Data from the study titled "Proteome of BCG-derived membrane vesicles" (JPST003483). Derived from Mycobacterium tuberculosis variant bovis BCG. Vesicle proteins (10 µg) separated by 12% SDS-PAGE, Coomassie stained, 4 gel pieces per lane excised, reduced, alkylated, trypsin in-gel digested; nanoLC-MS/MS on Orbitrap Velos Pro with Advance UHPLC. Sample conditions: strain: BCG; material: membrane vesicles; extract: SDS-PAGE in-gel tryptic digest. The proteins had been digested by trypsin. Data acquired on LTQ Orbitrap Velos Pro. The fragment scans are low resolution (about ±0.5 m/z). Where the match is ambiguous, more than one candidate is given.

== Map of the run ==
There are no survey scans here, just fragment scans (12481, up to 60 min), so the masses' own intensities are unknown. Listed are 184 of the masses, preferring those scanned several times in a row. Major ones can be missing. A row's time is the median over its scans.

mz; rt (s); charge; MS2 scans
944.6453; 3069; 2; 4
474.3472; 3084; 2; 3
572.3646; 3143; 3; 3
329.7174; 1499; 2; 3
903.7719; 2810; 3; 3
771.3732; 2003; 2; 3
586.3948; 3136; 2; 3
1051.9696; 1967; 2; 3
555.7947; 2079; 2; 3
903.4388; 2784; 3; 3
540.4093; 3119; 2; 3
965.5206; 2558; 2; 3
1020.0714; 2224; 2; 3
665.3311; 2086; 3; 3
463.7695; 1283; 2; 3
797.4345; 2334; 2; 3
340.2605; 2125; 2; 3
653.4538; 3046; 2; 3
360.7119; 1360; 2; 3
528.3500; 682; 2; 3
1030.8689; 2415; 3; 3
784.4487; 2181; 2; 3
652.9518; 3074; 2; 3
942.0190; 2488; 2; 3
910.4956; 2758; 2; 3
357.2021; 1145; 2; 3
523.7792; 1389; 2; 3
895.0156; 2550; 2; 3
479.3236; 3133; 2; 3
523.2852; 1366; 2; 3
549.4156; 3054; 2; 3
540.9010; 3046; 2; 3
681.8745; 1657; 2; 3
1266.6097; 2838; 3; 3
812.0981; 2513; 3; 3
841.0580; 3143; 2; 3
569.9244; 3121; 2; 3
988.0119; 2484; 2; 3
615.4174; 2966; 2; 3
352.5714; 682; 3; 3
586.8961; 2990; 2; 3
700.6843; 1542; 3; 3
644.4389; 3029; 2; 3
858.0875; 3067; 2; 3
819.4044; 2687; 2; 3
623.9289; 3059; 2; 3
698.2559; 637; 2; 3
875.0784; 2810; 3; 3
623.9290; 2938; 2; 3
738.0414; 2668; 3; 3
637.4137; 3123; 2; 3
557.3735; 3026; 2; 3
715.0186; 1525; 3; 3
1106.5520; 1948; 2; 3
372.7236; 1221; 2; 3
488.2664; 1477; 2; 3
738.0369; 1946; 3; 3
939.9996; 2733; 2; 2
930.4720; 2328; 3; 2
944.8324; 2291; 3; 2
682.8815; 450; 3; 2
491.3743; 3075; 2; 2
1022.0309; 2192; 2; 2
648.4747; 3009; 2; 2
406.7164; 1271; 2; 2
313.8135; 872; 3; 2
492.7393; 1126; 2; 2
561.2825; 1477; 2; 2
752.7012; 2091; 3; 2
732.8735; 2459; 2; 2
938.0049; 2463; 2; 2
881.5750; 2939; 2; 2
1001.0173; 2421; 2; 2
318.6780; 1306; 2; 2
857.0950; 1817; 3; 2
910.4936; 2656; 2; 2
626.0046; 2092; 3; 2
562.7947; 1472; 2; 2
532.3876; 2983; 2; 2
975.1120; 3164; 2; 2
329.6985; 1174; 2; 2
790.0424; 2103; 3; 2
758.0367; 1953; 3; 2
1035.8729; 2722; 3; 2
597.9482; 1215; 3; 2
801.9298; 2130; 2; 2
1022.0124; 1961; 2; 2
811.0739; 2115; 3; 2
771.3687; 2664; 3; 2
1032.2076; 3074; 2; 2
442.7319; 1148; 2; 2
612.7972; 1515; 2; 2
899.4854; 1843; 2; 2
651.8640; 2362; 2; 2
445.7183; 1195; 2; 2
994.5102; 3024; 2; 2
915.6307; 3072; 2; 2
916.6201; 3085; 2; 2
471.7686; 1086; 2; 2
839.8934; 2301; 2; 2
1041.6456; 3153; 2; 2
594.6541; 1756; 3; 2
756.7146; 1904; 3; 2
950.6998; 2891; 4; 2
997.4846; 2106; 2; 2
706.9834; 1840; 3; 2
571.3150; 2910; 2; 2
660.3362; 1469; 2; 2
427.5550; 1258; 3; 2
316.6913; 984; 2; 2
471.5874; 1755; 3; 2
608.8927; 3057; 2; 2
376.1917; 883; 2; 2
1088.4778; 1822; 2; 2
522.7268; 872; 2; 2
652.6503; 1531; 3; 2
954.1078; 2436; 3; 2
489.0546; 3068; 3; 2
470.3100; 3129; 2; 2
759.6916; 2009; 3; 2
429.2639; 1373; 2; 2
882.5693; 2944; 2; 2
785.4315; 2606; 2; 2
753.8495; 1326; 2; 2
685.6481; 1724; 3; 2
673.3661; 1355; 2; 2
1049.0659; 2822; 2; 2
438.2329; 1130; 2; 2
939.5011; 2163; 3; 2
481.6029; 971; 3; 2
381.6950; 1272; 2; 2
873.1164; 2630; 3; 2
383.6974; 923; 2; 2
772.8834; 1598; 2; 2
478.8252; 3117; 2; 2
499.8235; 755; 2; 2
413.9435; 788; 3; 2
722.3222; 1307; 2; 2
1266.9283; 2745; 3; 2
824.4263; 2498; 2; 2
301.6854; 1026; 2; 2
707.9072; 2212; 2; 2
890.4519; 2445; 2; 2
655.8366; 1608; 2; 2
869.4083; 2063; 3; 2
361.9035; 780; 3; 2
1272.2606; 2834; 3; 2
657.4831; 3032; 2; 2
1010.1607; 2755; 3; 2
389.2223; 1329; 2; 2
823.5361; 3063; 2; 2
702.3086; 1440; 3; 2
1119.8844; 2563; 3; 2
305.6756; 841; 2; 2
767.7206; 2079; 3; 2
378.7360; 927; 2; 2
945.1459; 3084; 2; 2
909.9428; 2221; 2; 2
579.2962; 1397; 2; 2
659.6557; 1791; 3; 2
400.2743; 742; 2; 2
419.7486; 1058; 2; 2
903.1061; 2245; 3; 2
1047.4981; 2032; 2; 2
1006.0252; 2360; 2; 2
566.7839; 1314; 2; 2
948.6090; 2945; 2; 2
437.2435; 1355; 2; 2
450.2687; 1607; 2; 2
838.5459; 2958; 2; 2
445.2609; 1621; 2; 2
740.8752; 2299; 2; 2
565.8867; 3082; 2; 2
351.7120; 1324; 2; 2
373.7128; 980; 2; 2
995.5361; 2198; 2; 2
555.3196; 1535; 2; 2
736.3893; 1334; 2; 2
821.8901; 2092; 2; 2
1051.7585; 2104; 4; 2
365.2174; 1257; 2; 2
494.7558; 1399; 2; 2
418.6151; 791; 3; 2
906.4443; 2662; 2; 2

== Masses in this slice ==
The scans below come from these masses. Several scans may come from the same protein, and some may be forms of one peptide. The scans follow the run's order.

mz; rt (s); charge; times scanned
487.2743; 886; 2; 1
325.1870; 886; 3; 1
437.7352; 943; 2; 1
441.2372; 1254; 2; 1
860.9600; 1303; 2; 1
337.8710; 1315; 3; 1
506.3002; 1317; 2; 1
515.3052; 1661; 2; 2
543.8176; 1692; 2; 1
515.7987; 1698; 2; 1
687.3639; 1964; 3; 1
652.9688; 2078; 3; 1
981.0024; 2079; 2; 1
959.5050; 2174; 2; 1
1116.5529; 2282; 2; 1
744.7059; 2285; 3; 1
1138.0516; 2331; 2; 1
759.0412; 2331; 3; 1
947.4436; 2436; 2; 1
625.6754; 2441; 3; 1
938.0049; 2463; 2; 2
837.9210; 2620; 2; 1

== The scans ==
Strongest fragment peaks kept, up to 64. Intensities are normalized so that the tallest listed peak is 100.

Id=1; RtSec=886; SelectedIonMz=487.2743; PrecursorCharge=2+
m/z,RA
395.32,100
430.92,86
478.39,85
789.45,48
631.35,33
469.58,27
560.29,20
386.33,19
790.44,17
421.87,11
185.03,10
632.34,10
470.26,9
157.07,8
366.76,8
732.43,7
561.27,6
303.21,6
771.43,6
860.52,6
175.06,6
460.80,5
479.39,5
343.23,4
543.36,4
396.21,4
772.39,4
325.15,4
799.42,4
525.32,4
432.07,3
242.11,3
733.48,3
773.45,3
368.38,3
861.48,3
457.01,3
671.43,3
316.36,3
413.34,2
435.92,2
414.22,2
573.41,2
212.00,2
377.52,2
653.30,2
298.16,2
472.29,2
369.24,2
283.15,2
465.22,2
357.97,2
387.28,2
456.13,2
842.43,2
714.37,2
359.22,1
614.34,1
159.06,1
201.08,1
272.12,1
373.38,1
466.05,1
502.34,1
Peptide: LAGTAEQKR, 99%
Protein: Probable acyl-CoA dehydrogenase FadE10 (fadE10, P9WQF7)
Interpreted peaks: y7^2+ at 395.32, y8^2+ at 430.92, prec-H2O^2+ at 478.39, y7 at 789.45, y5 at 631.35, y4 at 560.29, y7-H2O^2+ or a5 at 386.33, y7 13C at 790.44, y8-H2O^2+ at 421.87, b2 at 185.03, y5 13C at 632.34, y1-H2O or a2 at 157.07, y6^2+ at 366.76, y6 at 732.43, y4 13C at 561.27, y2 at 303.21, y8 at 860.52, y1 at 175.06, b4 at 343.23, b4-H2O at 325.15, b8 at 799.42, b6-H2O at 525.32, b3 at 242.11, y6 13C at 733.48, y8 13C at 861.48, b7 at 671.43, y5^2+ at 316.36, y3-H2O at 413.34

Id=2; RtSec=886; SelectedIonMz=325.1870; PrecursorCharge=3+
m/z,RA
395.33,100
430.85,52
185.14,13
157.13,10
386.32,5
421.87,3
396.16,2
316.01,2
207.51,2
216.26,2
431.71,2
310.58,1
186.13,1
Same neutral mass as scan 1, at another charge and at about the same time. Shared peaks include that scan's b2, y5^2+, y7^2+ and y8^2+.
Peptide: LAGTAEQKR, 90%
Protein: Probable acyl-CoA dehydrogenase FadE10 (fadE10, P9WQF7)
Interpreted peaks: y7^2+ at 395.33, y8^2+ at 430.85, b2 at 185.14, a2 or y1-H2O at 157.13, y8-H2O^2+ at 421.87, y5^2+ at 316.01

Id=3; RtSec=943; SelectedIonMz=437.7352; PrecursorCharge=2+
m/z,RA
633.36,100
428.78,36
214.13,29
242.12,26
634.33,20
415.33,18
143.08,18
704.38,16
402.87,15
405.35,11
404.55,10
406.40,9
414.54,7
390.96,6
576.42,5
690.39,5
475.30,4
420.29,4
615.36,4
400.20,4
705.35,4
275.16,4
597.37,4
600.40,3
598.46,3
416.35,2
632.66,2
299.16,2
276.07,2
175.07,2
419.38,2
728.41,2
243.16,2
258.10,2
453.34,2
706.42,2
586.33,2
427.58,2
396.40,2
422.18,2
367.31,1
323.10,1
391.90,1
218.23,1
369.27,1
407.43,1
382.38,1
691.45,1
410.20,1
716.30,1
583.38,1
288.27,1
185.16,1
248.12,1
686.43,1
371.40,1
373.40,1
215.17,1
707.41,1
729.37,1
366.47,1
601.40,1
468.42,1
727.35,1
Peptide: [Carbamidomethyl]-LAGTAEQK, 85%
Protein: Probable acyl-CoA dehydrogenase FadE10 (fadE10, P9WQF7)
Interpreted peaks: y6 at 633.36, prec-H2O^2+ at 428.78, a2 at 214.13, b2 at 242.12, y6 13C at 634.33, a1 at 143.08, y7 at 704.38, y5 at 576.42, y4 at 475.30, y6-H2O at 615.36, b4 at 400.20, y7 13C at 705.35, y2 at 275.16, b6 at 600.40, b3 at 299.16, b6 13C at 601.40

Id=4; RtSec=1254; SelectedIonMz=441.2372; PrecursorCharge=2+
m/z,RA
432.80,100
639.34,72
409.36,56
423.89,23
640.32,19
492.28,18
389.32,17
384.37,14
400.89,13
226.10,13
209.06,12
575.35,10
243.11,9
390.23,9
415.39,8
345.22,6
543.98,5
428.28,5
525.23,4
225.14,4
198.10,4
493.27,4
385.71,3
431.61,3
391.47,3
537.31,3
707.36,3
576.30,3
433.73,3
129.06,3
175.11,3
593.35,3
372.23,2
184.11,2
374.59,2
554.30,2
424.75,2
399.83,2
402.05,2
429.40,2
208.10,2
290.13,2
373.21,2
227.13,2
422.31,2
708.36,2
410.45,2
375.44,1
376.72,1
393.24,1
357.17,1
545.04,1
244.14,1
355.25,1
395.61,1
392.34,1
Peptide: NKFM[Oxidation]GLR, 99%
Protein: Probable acyl-CoA dehydrogenase FadE10 (fadE10, P9WQF7)
Interpreted peaks: y5 at 639.34, y5 13C at 640.32, y4 at 492.28, y6^2+ at 384.37, b2-NH3 at 226.10, b2 at 243.11, b3 at 390.23, y3 at 345.22, b2-H2O at 225.14, y4 13C at 493.27, b4 at 537.31, b6 at 707.36, y1 at 175.11, b3-H2O at 372.23

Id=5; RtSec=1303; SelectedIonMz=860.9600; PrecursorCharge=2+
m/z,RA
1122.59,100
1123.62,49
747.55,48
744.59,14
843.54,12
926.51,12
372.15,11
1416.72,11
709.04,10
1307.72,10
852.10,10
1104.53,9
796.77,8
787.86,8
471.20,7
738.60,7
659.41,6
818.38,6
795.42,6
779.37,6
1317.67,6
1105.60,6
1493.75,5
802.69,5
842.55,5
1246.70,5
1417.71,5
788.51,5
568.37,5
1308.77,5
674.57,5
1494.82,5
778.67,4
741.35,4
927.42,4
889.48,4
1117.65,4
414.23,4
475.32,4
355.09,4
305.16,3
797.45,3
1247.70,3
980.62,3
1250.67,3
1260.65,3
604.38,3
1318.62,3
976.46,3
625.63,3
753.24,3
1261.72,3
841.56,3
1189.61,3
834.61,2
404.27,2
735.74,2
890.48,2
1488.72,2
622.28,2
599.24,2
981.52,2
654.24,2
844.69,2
Peptide: VQWGKPVGQHEAVASK, 99%
Protein: Probable acyl-CoA dehydrogenase FadE10 (fadE10, P9WQF7)
Interpreted peaks: y11 at 1122.59, y11 13C at 1123.62, y14^2+ at 747.55, b14^2+ at 744.59, y9 at 926.51, b13 at 1416.72, b13^2+ at 709.04, y13 at 1307.72, prec-H2O^2+ at 852.10, y11-H2O at 1104.53, b4 at 471.20, b7 at 795.42, b12 at 1317.67, y14 at 1493.75, b11 at 1246.70, b13 13C at 1417.71, y13 13C at 1308.77, y14 13C at 1494.82, y7 at 741.35, y9 13C at 927.42, b10 at 1117.65, b3 at 414.23, y5 at 475.32, y3 at 305.16, b11 13C at 1247.70, b9 at 980.62, y12 at 1250.67, y6 at 604.38, b12 13C at 1318.62, y4 at 404.27, b5 at 599.24, b9 13C at 981.52

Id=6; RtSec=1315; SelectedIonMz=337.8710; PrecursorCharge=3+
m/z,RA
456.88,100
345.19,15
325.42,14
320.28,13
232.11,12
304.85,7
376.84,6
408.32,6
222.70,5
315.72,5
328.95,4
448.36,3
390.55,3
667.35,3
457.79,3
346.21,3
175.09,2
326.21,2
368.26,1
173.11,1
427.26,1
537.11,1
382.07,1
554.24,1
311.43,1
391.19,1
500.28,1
Peptide: VPKDNLIGR, 99%
Protein: Probable acyl-CoA dehydrogenase FadE10 (fadE10, P9WQF7)
Interpreted peaks: y8^2+ at 456.88, y3 at 345.19, b6-H2O^2+ at 325.42, y2 at 232.11, y8^3+ at 304.85, y7^2+ at 408.32, b6 at 667.35, y1 at 175.09, b5 at 554.24

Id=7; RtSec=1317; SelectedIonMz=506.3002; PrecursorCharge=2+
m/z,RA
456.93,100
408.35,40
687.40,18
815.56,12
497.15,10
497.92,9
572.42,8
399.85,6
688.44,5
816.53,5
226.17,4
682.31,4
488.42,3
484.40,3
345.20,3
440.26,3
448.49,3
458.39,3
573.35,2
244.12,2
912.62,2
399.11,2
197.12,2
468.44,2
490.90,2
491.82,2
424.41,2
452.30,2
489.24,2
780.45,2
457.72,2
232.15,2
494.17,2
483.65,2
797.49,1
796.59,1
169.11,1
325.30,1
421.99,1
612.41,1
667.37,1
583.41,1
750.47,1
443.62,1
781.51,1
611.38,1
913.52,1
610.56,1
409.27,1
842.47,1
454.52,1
The same neutral mass as scan 6, at another charge and at about the same time. The peaks in common include scan 6's y3, y7^2+ and y8^2+.
Peptide: VPKDNLIGR, 99%
Protein: Probable acyl-CoA dehydrogenase FadE10 (fadE10, P9WQF7)
Interpreted peaks: y8^2+ at 456.93, y7^2+ at 408.35, y6 at 687.40, y7 at 815.56, prec-H2O^2+ at 497.15, y5 at 572.42, y6 13C at 688.44, y7 13C at 816.53, y3 at 345.20, b4 at 440.26, y4 at 458.39, y5 13C at 573.35, y8 at 912.62, b2 at 197.12, y8 13C at 913.52

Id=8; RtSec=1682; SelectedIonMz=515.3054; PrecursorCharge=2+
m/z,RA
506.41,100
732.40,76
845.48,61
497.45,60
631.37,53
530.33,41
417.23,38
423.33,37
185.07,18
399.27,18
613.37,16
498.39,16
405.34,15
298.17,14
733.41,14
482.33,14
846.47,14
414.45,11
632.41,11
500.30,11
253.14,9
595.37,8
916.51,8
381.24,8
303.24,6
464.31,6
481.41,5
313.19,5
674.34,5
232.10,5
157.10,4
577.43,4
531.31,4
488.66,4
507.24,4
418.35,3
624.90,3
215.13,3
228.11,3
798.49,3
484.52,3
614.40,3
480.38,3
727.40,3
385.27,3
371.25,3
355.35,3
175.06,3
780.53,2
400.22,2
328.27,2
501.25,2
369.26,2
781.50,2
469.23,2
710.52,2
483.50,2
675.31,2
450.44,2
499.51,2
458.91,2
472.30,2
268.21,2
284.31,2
Peptide: IALTTLNAGR, 99%
Protein: Probable acyl-CoA dehydrogenase FadE10 (fadE10, P9WQF7)
Interpreted peaks: prec-H2O^2+ at 506.41, y7 at 732.40, y8 at 845.48, y6 at 631.37, y5 at 530.33, y4 at 417.23, y8^2+ at 423.33, b2 at 185.07, b4 at 399.27, b6 at 613.37, b3 at 298.17, y7 13C at 733.41, b5-H2O at 482.33, y8 13C at 846.47, y8-H2O^2+ at 414.45, y6 13C at 632.41, b5 at 500.30, b6-H2O at 595.37, y9 at 916.51, b4-H2O at 381.24, y3 at 303.24, y2 at 232.10, y5 13C at 531.31, y4 13C at 418.35, y2-NH3 at 215.13, b8 at 798.49, b7 at 727.40, a4 at 371.25, y1 at 175.06, b8-H2O at 780.53, b5 13C at 501.25, b5-H2O 13C at 483.50

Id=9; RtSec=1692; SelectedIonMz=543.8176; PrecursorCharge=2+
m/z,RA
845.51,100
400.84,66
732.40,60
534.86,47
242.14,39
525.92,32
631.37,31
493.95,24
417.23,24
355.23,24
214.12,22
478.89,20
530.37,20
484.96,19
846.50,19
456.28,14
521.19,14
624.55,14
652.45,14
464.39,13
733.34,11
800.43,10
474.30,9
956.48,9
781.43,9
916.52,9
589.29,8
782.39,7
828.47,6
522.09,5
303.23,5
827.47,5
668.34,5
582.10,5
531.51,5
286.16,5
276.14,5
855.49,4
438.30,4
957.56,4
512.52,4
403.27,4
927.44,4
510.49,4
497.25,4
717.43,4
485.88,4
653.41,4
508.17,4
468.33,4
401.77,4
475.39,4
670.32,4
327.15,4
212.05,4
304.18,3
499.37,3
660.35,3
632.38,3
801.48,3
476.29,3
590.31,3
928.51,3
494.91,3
Compared with scan 8, this peptide measures about 57.02 Da heavier. Shared peaks include that scan's y3, y4, y5, y6, y7, y8 and y9. Moved by the same mass: that scan's b2 to 242.14, b3 to 355.23, b4 to 456.28, b6 to 670.32, b8 to 855.49.
Peptide: [Carbamidomethyl]-IALTTLNAGR, 80%
Protein: Probable acyl-CoA dehydrogenase FadE10 (fadE10, P9WQF7), if the peptide is right
Interpreted peaks: y8 at 845.51, y7 at 732.40, prec-H2O^2+ at 534.86, b2 at 242.14, y6 at 631.37, y4 at 417.23, b3 at 355.23, a2 or y2-H2O at 214.12, y5 at 530.37, y8 13C at 846.50, b4 at 456.28, b6-H2O at 652.45, y7 13C at 733.34, y9 at 916.52, y8-NH3 at 828.47, y3 at 303.23, y5 13C at 531.51, y3-NH3 at 286.16, b8 at 855.49, b4-H2O at 438.30, b6-H2O 13C at 653.41, b6 at 670.32, a3 at 327.15, y6 13C at 632.38

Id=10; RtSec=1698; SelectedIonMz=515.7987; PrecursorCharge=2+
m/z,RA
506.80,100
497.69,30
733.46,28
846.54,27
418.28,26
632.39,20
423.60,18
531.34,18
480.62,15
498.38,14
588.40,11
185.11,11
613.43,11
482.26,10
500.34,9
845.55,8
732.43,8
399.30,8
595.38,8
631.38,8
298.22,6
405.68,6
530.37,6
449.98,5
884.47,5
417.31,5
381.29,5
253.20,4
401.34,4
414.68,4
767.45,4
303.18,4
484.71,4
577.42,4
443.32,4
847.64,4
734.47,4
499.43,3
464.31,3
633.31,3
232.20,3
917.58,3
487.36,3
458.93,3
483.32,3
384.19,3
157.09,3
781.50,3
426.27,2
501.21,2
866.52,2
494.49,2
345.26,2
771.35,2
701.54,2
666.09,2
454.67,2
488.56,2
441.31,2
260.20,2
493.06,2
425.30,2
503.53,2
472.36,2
Against scan 8, this peptide measures about 0.99 Da heavier. The peaks in common include that scan's b2, b3, b4, b5, b6, y2 and y3.
Peptide: IALTTLN[Deamidated]AGR, 98%
Protein: Probable acyl-CoA dehydrogenase FadE10 (fadE10, P9WQF7)
Interpreted peaks: prec-H2O^2+ at 506.80, y7 at 733.46, y8 at 846.54, y4 at 418.28, y6 at 632.39, y5 at 531.34, b2 at 185.11, b6 at 613.43, b5-H2O at 482.26, b5 at 500.34, b4 at 399.30, b6-H2O at 595.38, b3 at 298.22, b4-H2O at 381.29, y3 at 303.18, y8 13C at 847.64, y7 13C at 734.47, y6 13C at 633.31, y2 at 232.20, y9 at 917.58, b5-H2O 13C at 483.32, b8-H2O at 781.50, b5 13C at 501.21

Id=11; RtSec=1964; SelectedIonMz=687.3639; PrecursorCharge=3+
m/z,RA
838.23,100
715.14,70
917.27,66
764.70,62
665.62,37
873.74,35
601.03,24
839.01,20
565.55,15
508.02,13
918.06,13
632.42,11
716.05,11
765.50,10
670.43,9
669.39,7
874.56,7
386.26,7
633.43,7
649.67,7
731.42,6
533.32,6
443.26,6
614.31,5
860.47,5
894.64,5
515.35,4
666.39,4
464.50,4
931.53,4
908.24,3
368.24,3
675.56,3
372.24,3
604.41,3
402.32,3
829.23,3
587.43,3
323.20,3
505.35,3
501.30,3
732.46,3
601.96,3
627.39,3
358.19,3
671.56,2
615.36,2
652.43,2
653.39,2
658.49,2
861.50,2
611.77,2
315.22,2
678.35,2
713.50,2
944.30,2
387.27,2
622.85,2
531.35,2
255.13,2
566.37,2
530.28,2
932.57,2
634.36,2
Peptide: GGISAFVVEADSPGITVERR, 99%
Protein: Probable acyl-CoA dehydrogenase FadE10 (fadE10, P9WQF7)
Interpreted peaks: y15^2+ at 838.23, y13^2+ at 715.14, y17^2+ at 917.27, y14^2+ at 764.70, y12^2+ at 665.62, y16^2+ at 873.74, y11^2+ at 601.03, y10^2+ at 565.55, y9^2+ at 508.02, b7 at 632.42, b5 at 386.26, b8 at 731.42, b6 at 533.32, b9 at 860.47, b10 at 931.53, b5-H2O at 368.24, b8 13C at 732.46, b9 13C at 861.50, b4 at 315.22, b10 13C at 932.57

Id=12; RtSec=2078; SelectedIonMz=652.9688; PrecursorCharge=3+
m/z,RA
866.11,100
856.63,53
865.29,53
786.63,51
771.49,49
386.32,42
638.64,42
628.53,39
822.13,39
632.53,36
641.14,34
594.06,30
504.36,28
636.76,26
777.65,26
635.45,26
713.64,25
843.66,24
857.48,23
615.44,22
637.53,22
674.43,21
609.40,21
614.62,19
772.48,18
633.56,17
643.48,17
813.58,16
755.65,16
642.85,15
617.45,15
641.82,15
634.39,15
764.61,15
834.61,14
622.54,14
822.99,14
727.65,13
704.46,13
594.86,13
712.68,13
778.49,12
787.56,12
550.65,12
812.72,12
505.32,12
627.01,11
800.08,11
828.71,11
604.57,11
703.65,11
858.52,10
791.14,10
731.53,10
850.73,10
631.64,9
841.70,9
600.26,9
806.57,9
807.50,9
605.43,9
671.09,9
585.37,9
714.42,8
Against scan 11, this peptide measures about 103.19 Da lighter. Shared peaks include that scan's b7 and b8. Shifted by that mass, divided by the ion's charge: that scan's y15^2+ to 786.63 (y14^2+ here), y16^2+ to 822.13 (y15^2+ here), y17^2+ to 865.29 (y16^2+ here).
Peptide: GGISAFVVEADSPGITVER, carrying an iron(III) ion in place of three protons (+52.911 Da) at an undetermined site, 90%
Protein: Probable acyl-CoA dehydrogenase FadE10 (fadE10, P9WQF7)
Interpreted peaks: y16^2+ at 865.29, y14^2+ at 786.63, y7 at 771.49, b5 or y7^2+ at 386.32, y15^2+ at 822.13, b7 at 632.53, y4 at 504.36, y6 at 674.43, y7 13C at 772.48, b7 13C at 633.56, y5 at 617.45, y4 13C at 505.32, y8 at 858.52, b8 at 731.53

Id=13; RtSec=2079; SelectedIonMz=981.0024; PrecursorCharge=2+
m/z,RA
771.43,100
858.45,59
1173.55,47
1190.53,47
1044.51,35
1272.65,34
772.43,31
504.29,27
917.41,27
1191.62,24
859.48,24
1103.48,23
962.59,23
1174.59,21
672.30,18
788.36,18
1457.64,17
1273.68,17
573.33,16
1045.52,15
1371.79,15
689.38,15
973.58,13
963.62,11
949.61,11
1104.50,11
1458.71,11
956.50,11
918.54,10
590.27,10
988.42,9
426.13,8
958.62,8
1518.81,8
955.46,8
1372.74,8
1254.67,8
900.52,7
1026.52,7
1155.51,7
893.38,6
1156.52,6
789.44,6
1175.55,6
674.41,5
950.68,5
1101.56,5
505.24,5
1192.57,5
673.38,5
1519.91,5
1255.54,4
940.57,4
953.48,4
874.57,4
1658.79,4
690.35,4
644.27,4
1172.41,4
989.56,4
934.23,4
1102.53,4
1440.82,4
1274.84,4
Compared with scan 12, this peptide measures about 4.11 Da heavier. The peaks in common include that scan's y4, y6, y7 and y8.
Peptide: [Carbamidomethyl]-GGISAFVVEADSPGITVER, 65%
Protein: Probable acyl-CoA dehydrogenase FadE10 (fadE10, P9WQF7), if the peptide is right
Interpreted peaks: y7 at 771.43, y8 at 858.45, y11 at 1173.55, b12 at 1190.53, y10 at 1044.51, y12 at 1272.65, y7 13C at 772.43, y4 at 504.29, b9 at 917.41, b12 13C at 1191.62, y8 13C at 859.48, b11 at 1103.48, y11 13C at 1174.59, b7-NH3 at 672.30, b8 at 788.36, b15 at 1457.64, y12 13C at 1273.68, y10 13C at 1045.52, y13 at 1371.79, b7 at 689.38, y9 at 973.58, b11 13C at 1104.50, b15 13C at 1458.71, y9-NH3 at 956.50, b9 13C at 918.54, b6 at 590.27, b10 at 988.42, y14 at 1518.81, y9-H2O at 955.46, y13 13C at 1372.74, y12-H2O at 1254.67, y10-H2O at 1026.52, y11-H2O at 1155.51, b8 13C at 789.44, y6 at 674.41, y4 13C at 505.24, b7-NH3 13C at 673.38, y14 13C at 1519.91, y16-H2O at 1658.79, b7 13C at 690.35, b12-H2O at 1172.41, b10 13C at 989.56

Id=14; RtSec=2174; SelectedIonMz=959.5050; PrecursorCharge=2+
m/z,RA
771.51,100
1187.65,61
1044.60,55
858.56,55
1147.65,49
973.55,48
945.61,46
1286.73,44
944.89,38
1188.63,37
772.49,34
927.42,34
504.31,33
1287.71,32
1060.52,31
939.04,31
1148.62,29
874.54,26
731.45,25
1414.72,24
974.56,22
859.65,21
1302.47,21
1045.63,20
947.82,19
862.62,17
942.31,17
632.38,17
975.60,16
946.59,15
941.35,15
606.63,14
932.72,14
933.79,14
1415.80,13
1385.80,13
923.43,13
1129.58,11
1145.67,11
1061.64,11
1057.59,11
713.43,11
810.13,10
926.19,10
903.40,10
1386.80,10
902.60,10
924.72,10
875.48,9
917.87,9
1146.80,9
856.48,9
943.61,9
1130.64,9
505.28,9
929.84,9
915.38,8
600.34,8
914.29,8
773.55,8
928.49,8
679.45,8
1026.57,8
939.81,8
Compared with scan 12, the neutral mass is about 38.89 Da lighter. The peaks in common include that scan's b7, b8, y4, y7 and y8.
Peptide: GGISAFVVE[Methyl]ADSPGITVER, 90%
Protein: Probable acyl-CoA dehydrogenase FadE10 (fadE10, P9WQF7)
Interpreted peaks: y7 at 771.51, y11 at 1187.65, y10 at 1044.60, y8 at 858.56, b12 at 1147.65, y9 at 973.55, b10 at 945.61, y12 at 1286.73, y11 13C at 1188.63, y7 13C at 772.49, y4 at 504.31, y12 13C at 1287.71, b11 at 1060.52, b12 13C at 1148.62, b9 at 874.54, b8 at 731.45, b15 at 1414.72, y9 13C at 974.56, y8 13C at 859.65, y10 13C at 1045.63, b7 at 632.38, b10 13C at 946.59, b15 13C at 1415.80, y13 at 1385.80, b12-H2O at 1129.58, b11 13C at 1061.64, b8-H2O at 713.43, y13 13C at 1386.80, y17^2+ at 902.60, b9 13C at 875.48, b9-H2O at 856.48, b12-H2O 13C at 1130.64, y4 13C at 505.28, y10-H2O at 1026.57

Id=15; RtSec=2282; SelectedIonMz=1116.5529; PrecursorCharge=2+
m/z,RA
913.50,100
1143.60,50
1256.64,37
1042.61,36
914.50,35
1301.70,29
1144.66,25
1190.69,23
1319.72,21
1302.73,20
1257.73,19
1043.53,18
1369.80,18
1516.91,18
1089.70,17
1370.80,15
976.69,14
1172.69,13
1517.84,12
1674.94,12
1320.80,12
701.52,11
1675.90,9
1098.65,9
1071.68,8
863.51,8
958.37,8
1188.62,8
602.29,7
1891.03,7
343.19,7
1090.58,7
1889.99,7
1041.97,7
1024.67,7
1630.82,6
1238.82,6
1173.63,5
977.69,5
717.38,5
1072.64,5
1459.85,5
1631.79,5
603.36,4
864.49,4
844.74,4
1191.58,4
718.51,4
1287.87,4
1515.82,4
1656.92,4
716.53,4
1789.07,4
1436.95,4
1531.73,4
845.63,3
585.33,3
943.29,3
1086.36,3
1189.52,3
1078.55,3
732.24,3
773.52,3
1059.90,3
Peptide: C[Propionamide]AAGAISAFLLTEPDVGSDPAR, 60%
Protein: Probable acyl-CoA dehydrogenase FadE10 (fadE10, P9WQF7), if the peptide is right
Interpreted peaks: y9 at 913.50, y11 at 1143.60, y12 at 1256.64, y10 at 1042.61, y9 13C at 914.50, b13-H2O at 1301.70, y11 13C at 1144.66, b12 at 1190.69, b13 at 1319.72, b13-H2O 13C at 1302.73, y12 13C at 1257.73, y10 13C at 1043.53, y13 at 1369.80, y14 at 1516.91, b11 at 1089.70, y13 13C at 1370.80, b10 at 976.69, b12-H2O at 1172.69, y14 13C at 1517.84, y16 at 1674.94, b13 13C at 1320.80, y7 at 701.52, y16 13C at 1675.90, b11-H2O at 1071.68, b9 at 863.51, y6 at 602.29, b19 13C at 1891.03, y3 at 343.19, b11 13C at 1090.58, b19 at 1889.99, y10-H2O at 1024.67, b16 at 1630.82, y12-H2O at 1238.82, b12-H2O 13C at 1173.63, b10 13C at 977.69, b11-H2O 13C at 1072.64, b16 13C at 1631.79, b9 13C at 864.49, b12 13C at 1191.58, y16-H2O at 1656.92, b8 at 716.53, b15 at 1531.73, y6-NH3 at 585.33

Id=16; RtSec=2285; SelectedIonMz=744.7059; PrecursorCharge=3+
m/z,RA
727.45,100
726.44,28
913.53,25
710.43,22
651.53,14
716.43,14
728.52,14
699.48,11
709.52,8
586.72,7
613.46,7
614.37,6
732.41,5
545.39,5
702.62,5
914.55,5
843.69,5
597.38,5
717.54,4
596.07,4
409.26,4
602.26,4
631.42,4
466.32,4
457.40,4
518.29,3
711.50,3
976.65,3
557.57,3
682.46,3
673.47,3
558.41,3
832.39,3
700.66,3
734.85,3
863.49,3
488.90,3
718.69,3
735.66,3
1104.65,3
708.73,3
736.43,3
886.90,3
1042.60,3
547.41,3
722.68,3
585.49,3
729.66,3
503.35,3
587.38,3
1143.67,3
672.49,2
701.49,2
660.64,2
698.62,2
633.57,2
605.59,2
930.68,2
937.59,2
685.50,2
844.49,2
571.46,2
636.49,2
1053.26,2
Peptide: C[Propionamide]AAGAISAFLLTEPDVGSDPAR, 35%
Protein: Probable acyl-CoA dehydrogenase FadE10 (fadE10, P9WQF7), if the peptide is right
Interpreted peaks: y9 at 913.53, b13-H2O^2+ at 651.53, b8 at 716.43, y9 13C at 914.55, b8 13C at 717.54, b10 at 976.65, b9 at 863.49, y10 at 1042.60, y11 at 1143.67

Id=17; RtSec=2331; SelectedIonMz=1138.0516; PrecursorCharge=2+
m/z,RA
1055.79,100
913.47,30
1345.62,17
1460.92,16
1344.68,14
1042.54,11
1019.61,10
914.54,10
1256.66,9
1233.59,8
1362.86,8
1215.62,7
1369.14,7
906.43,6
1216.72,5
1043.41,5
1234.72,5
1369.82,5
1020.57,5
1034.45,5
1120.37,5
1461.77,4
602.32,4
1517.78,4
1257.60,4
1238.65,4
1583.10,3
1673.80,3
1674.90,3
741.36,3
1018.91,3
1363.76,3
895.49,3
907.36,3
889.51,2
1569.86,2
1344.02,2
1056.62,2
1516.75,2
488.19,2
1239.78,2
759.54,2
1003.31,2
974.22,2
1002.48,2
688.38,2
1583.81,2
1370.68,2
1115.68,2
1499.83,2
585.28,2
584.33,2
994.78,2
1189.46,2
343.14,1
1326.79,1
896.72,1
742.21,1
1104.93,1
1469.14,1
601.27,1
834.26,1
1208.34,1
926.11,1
Peptide: [Carbamidomethyl]-C[Carbamidomethyl]AAGAISAFLLTEPDVGSDPAR, 35%
Protein: Probable acyl-CoA dehydrogenase FadE10 (fadE10, P9WQF7), if the peptide is right
Interpreted peaks: y9 at 913.47, b13-H2O at 1344.68, y10 at 1042.54, b10 at 1019.61, y9 13C at 914.54, y12 at 1256.66, b12 at 1233.59, b13 at 1362.86, b12-H2O at 1215.62, b9 at 906.43, b12-H2O 13C at 1216.72, y10 13C at 1043.41, b12 13C at 1234.72, y13 at 1369.82, b10 13C at 1020.57, y6 at 602.32, y12 13C at 1257.60, y12-H2O at 1238.65, b16 at 1673.80, b8-H2O at 741.36, b13 13C at 1363.76, y9-H2O at 895.49, b9 13C at 907.36, y15-H2O at 1569.86, y14 at 1516.75, b5 at 488.19, y12-H2O 13C at 1239.78, b7 at 688.38, y13 13C at 1370.68, b8-H2O 13C at 742.21, b6 at 601.27

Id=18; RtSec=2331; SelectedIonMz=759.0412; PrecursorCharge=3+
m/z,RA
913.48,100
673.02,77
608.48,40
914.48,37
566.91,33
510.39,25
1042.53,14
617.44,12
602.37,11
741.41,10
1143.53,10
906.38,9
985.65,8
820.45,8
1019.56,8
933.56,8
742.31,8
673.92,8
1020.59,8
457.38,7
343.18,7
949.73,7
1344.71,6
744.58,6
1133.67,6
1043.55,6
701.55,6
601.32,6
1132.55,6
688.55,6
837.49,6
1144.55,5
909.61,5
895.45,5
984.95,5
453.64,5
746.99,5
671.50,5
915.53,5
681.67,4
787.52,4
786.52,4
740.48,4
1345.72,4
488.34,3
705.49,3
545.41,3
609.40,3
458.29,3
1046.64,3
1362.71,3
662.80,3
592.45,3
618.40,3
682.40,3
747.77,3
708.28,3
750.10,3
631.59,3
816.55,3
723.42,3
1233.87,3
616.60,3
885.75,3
Peptide: [Carbamidomethyl]-C[Carbamidomethyl]AAGAISAFLLTEPDVGSDPAR, 60%
Protein: Probable acyl-CoA dehydrogenase FadE10 (fadE10, P9WQF7), if the peptide is right
Interpreted peaks: y9 at 913.48, b13-H2O^2+ at 673.02, b12-H2O^2+ at 608.48, y9 13C at 914.48, b11^2+ at 566.91, b10^2+ at 510.39, y10 at 1042.53, b12^2+ at 617.44, y6 at 602.37, b8-H2O at 741.41, y11 at 1143.53, b9 at 906.38, b10 at 1019.56, b13-H2O at 1344.71, y10 13C at 1043.55, b6 at 601.32, b11 at 1132.55, b16^2+ at 837.49, y11 13C at 1144.55, b18^2+ at 909.61, y9-H2O at 895.45, b13-H2O 13C at 1345.72, b5 at 488.34, y5 at 545.41, b13 at 1362.71, y8 at 816.55

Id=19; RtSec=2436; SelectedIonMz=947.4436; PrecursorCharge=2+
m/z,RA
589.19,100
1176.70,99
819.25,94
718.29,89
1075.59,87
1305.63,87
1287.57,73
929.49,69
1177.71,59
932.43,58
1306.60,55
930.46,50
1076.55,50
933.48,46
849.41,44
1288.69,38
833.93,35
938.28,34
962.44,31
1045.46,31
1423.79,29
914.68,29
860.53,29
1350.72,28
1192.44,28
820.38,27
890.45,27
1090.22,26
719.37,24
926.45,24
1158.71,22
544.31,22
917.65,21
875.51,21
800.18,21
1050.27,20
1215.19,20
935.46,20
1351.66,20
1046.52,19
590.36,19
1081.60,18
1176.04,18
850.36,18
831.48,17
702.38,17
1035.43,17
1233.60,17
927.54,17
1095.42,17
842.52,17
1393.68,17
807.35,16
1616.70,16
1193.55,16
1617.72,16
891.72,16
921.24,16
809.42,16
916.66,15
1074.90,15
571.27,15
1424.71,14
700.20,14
Peptide: C[Carbamidomethyl]AAGAISAFLLTEPDVGSD, 90%
Protein: Probable acyl-CoA dehydrogenase FadE10 (fadE10, P9WQF7)
Interpreted peaks: y6 at 589.19, b12 at 1176.70, y8 at 819.25, y7 at 718.29, b11 at 1075.59, b13 at 1305.63, b12 13C at 1177.71, y9 at 932.43, b13 13C at 1306.60, b11 13C at 1076.55, b9 at 849.41, prec-H2O^2+ at 938.28, b10 at 962.44, y10 at 1045.46, y13 at 1350.72, y11 at 1192.44, y8 13C at 820.38, y7 13C at 719.37, b6 at 544.31, y13 13C at 1351.66, y10 13C at 1046.52, y6 13C at 590.36, b9 13C at 850.36, b8 at 702.38, b16 at 1616.70, y11 13C at 1193.55, b16 13C at 1617.72, y6-H2O at 571.27

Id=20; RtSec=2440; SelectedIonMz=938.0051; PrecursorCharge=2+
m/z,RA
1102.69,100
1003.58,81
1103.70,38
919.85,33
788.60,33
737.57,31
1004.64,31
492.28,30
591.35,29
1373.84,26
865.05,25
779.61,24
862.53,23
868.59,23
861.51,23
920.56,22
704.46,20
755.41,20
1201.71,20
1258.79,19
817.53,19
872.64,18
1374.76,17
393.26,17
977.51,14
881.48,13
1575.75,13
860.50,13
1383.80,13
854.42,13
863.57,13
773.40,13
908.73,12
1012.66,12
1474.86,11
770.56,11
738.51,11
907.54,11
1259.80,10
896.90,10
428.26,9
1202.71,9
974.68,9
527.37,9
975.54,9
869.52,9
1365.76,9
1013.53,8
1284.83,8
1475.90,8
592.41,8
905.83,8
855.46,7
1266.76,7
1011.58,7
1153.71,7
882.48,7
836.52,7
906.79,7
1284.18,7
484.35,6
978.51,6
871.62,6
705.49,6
Peptide: LWTTN[Deamidated]GVVADLLVVM[Oxidation]AR, 95%
Protein: Probable acyl-CoA dehydrogenase FadE10 (fadE10, P9WQF7)
Interpreted peaks: y10 at 1102.69, y9 at 1003.58, y10 13C at 1103.70, y15^2+ at 788.60, y9 13C at 1004.64, y4 at 492.28, y5 at 591.35, y13 at 1373.84, y15-H2O^2+ at 779.61, y6 at 704.46, b7-H2O at 755.41, y11 at 1201.71, y12 at 1258.79, y7 at 817.53, b8 or y16-H2O^2+ at 872.64, y13 13C at 1374.76, y3 at 393.26, y16^2+ at 881.48, y15 at 1575.75, b13 at 1383.80, b8-H2O at 854.42, b7 at 773.40, y14 at 1474.86, y12 13C at 1259.80, y11 13C at 1202.71, b13-H2O at 1365.76, b12 at 1284.83, y14 13C at 1475.90, b12-H2O at 1266.76, b11-H2O at 1153.71, b4-H2O at 484.35, y6 13C at 705.49

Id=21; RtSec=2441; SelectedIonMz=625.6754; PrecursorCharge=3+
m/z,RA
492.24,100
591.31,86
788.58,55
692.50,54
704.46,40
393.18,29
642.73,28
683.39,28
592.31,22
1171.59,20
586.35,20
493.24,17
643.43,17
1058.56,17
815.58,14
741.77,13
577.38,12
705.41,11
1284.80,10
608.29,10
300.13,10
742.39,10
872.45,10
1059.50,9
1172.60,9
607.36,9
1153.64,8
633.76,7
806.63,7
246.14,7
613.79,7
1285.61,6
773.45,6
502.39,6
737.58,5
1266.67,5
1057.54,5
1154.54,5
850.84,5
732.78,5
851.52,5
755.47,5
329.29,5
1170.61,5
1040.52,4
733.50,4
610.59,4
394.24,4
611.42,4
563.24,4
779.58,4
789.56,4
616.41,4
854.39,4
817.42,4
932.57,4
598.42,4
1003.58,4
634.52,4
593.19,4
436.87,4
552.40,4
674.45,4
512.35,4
The same neutral mass as scan 20, in a different charge state and at about the same time. Recurring here: scan 20's b12, y3, y4, y5, y6, y7, y9 and y15^2+.
Peptide: LWTTN[Deamidated]GVVADLLVVM[Oxidation]AR, 80%
Protein: Probable acyl-CoA dehydrogenase FadE10 (fadE10, P9WQF7), if the peptide is right
Interpreted peaks: y4 at 492.24, y5 at 591.31, y15^2+ at 788.58, b13^2+ at 692.50, y6 at 704.46, y3 at 393.18, b12^2+ at 642.73, b13-H2O^2+ at 683.39, y5 13C at 592.31, b11 at 1171.59, b11^2+ at 586.35, y4 13C at 493.24, b10 at 1058.56, b15^2+ at 815.58, b14^2+ at 741.77, b11-H2O^2+ at 577.38, y6 13C at 705.41, b12 at 1284.80, b2 at 300.13, b8 at 872.45, b10 13C at 1059.50, b11 13C at 1172.60, b11-H2O at 1153.64, y2 at 246.14, b12 13C at 1285.61, b7 at 773.45, b12-H2O at 1266.67, b10-H2O at 1040.52, y3 13C at 394.24, b8-H2O at 854.39, y7 at 817.42, y8 at 932.57, y9 at 1003.58, b8^2+ at 436.87, b6 at 674.45

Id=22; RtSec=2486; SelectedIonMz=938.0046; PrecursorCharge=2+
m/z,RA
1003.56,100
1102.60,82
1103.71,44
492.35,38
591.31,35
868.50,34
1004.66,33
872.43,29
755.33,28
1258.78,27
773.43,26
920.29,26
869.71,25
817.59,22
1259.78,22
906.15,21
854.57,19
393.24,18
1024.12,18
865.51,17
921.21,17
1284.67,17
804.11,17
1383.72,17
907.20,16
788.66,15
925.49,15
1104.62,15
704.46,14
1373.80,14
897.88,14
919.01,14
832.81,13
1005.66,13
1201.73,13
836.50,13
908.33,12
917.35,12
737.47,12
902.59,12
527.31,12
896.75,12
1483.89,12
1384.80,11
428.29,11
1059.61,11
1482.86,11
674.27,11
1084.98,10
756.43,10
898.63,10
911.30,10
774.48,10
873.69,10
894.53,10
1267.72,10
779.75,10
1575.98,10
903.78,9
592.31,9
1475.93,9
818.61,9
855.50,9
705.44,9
Same precursor as scan 20. Recurring here: scan 20's y7, y9, y10, y11, y12, y13, y15 and y15^2+.
Peptide: LWTTN[Deamidated]GVVADLLVVM[Oxidation]AR, 95%
Protein: Probable acyl-CoA dehydrogenase FadE10 (fadE10, P9WQF7)
Interpreted peaks: y9 at 1003.56, y10 at 1102.60, y10 13C at 1103.71, y4 at 492.35, y5 at 591.31, y9 13C at 1004.66, b8 at 872.43, b7-H2O at 755.33, y12 at 1258.78, b7 at 773.43, y7 at 817.59, y12 13C at 1259.78, y3 at 393.24, b12 at 1284.67, b13 at 1383.72, y15^2+ at 788.66, b9-H2O at 925.49, y6 at 704.46, y13 at 1373.80, y11 at 1201.73, b14 13C at 1483.89, b13 13C at 1384.80, b14 at 1482.86, b6 at 674.27, b7 13C at 774.48, b12-NH3 at 1267.72, y15 at 1575.98, y5 13C at 592.31, y7 13C at 818.61

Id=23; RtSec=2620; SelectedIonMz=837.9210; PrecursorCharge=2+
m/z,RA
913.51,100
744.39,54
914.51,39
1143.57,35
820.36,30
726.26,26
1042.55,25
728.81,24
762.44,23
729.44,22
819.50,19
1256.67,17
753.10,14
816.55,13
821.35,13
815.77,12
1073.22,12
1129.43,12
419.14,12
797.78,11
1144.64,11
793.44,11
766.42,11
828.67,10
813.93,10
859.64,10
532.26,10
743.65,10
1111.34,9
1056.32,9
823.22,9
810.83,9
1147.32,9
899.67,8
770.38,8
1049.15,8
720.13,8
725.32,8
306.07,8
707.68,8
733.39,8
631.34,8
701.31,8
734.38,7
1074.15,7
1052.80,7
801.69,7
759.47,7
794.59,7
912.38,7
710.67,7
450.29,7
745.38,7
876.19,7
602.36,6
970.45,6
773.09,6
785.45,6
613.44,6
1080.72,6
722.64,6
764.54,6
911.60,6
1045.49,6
Peptide: SAFLLTEPDVGSDPAR, 99%
Protein: Probable acyl-CoA dehydrogenase FadE10 (fadE10, P9WQF7)
Interpreted peaks: y9 at 913.51, b7-H2O at 744.39, y9 13C at 914.51, y11 at 1143.57, y10 at 1042.55, b7 at 762.44, y12 at 1256.67, y8 at 816.55, b4 at 419.14, y11 13C at 1144.64, b8 at 859.64, b5 at 532.26, b3 at 306.07, y7 at 701.31, y6 at 602.36, y15-H2O^2+ at 785.45

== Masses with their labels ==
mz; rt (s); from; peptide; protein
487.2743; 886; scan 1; LAGTAEQKR; fadE10
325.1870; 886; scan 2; LAGTAEQKR; fadE10
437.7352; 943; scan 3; [Carbamidomethyl]-LAGTAEQK; fadE10
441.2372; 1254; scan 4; NKFM[Oxidation]GLR; fadE10
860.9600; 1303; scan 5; VQWGKPVGQHEAVASK; fadE10
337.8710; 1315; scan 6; VPKDNLIGR; fadE10
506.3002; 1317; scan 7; VPKDNLIGR; fadE10
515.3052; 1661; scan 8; IALTTLNAGR; fadE10
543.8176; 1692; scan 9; [Carbamidomethyl]-IALTTLNAGR (uncertain); fadE10, if the peptide is right
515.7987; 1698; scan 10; IALTTLN[Deamidated]AGR; fadE10
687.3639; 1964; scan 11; GGISAFVVEADSPGITVERR; fadE10
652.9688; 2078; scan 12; GGISAFVVEADSPGITVER plus an iron(III) ion in place of three protons (+52.911 Da), site not determined; fadE10
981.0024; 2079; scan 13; [Carbamidomethyl]-GGISAFVVEADSPGITVER (uncertain); fadE10, if the peptide is right
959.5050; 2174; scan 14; GGISAFVVE[Methyl]ADSPGITVER; fadE10
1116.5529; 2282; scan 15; C[Propionamide]AAGAISAFLLTEPDVGSDPAR (uncertain); fadE10, if the peptide is right
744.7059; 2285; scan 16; C[Propionamide]AAGAISAFLLTEPDVGSDPAR (only a guess); fadE10, if the peptide is right
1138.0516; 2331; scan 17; [Carbamidomethyl]-C[Carbamidomethyl]AAGAISAFLLTEPDVGSDPAR (only a guess); fadE10, if the peptide is right
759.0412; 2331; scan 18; [Carbamidomethyl]-C[Carbamidomethyl]AAGAISAFLLTEPDVGSDPAR (uncertain); fadE10, if the peptide is right
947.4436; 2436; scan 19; C[Carbamidomethyl]AAGAISAFLLTEPDVGSD; fadE10
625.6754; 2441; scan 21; LWTTN[Deamidated]GVVADLLVVM[Oxidation]AR (uncertain); fadE10, if the peptide is right
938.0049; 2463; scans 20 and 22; LWTTN[Deamidated]GVVADLLVVM[Oxidation]AR; fadE10
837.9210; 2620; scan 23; SAFLLTEPDVGSDPAR; fadE10

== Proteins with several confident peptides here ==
- Scans 1, 2, 3, 4, 5, 6, 7, 8, 10, 11, 12, 14, 19, 20, 22 and 23: 11 peptides of Probable acyl-CoA dehydrogenase FadE10 (fadE10, P9WQF7). These scans cover residues 146-154, 160-181, 202-218, 227-253, 267-275, 282-291 and 317-332 of its 650 residues. Scans 9, 13, 15, 16, 17, 18 and 21 may belong here too.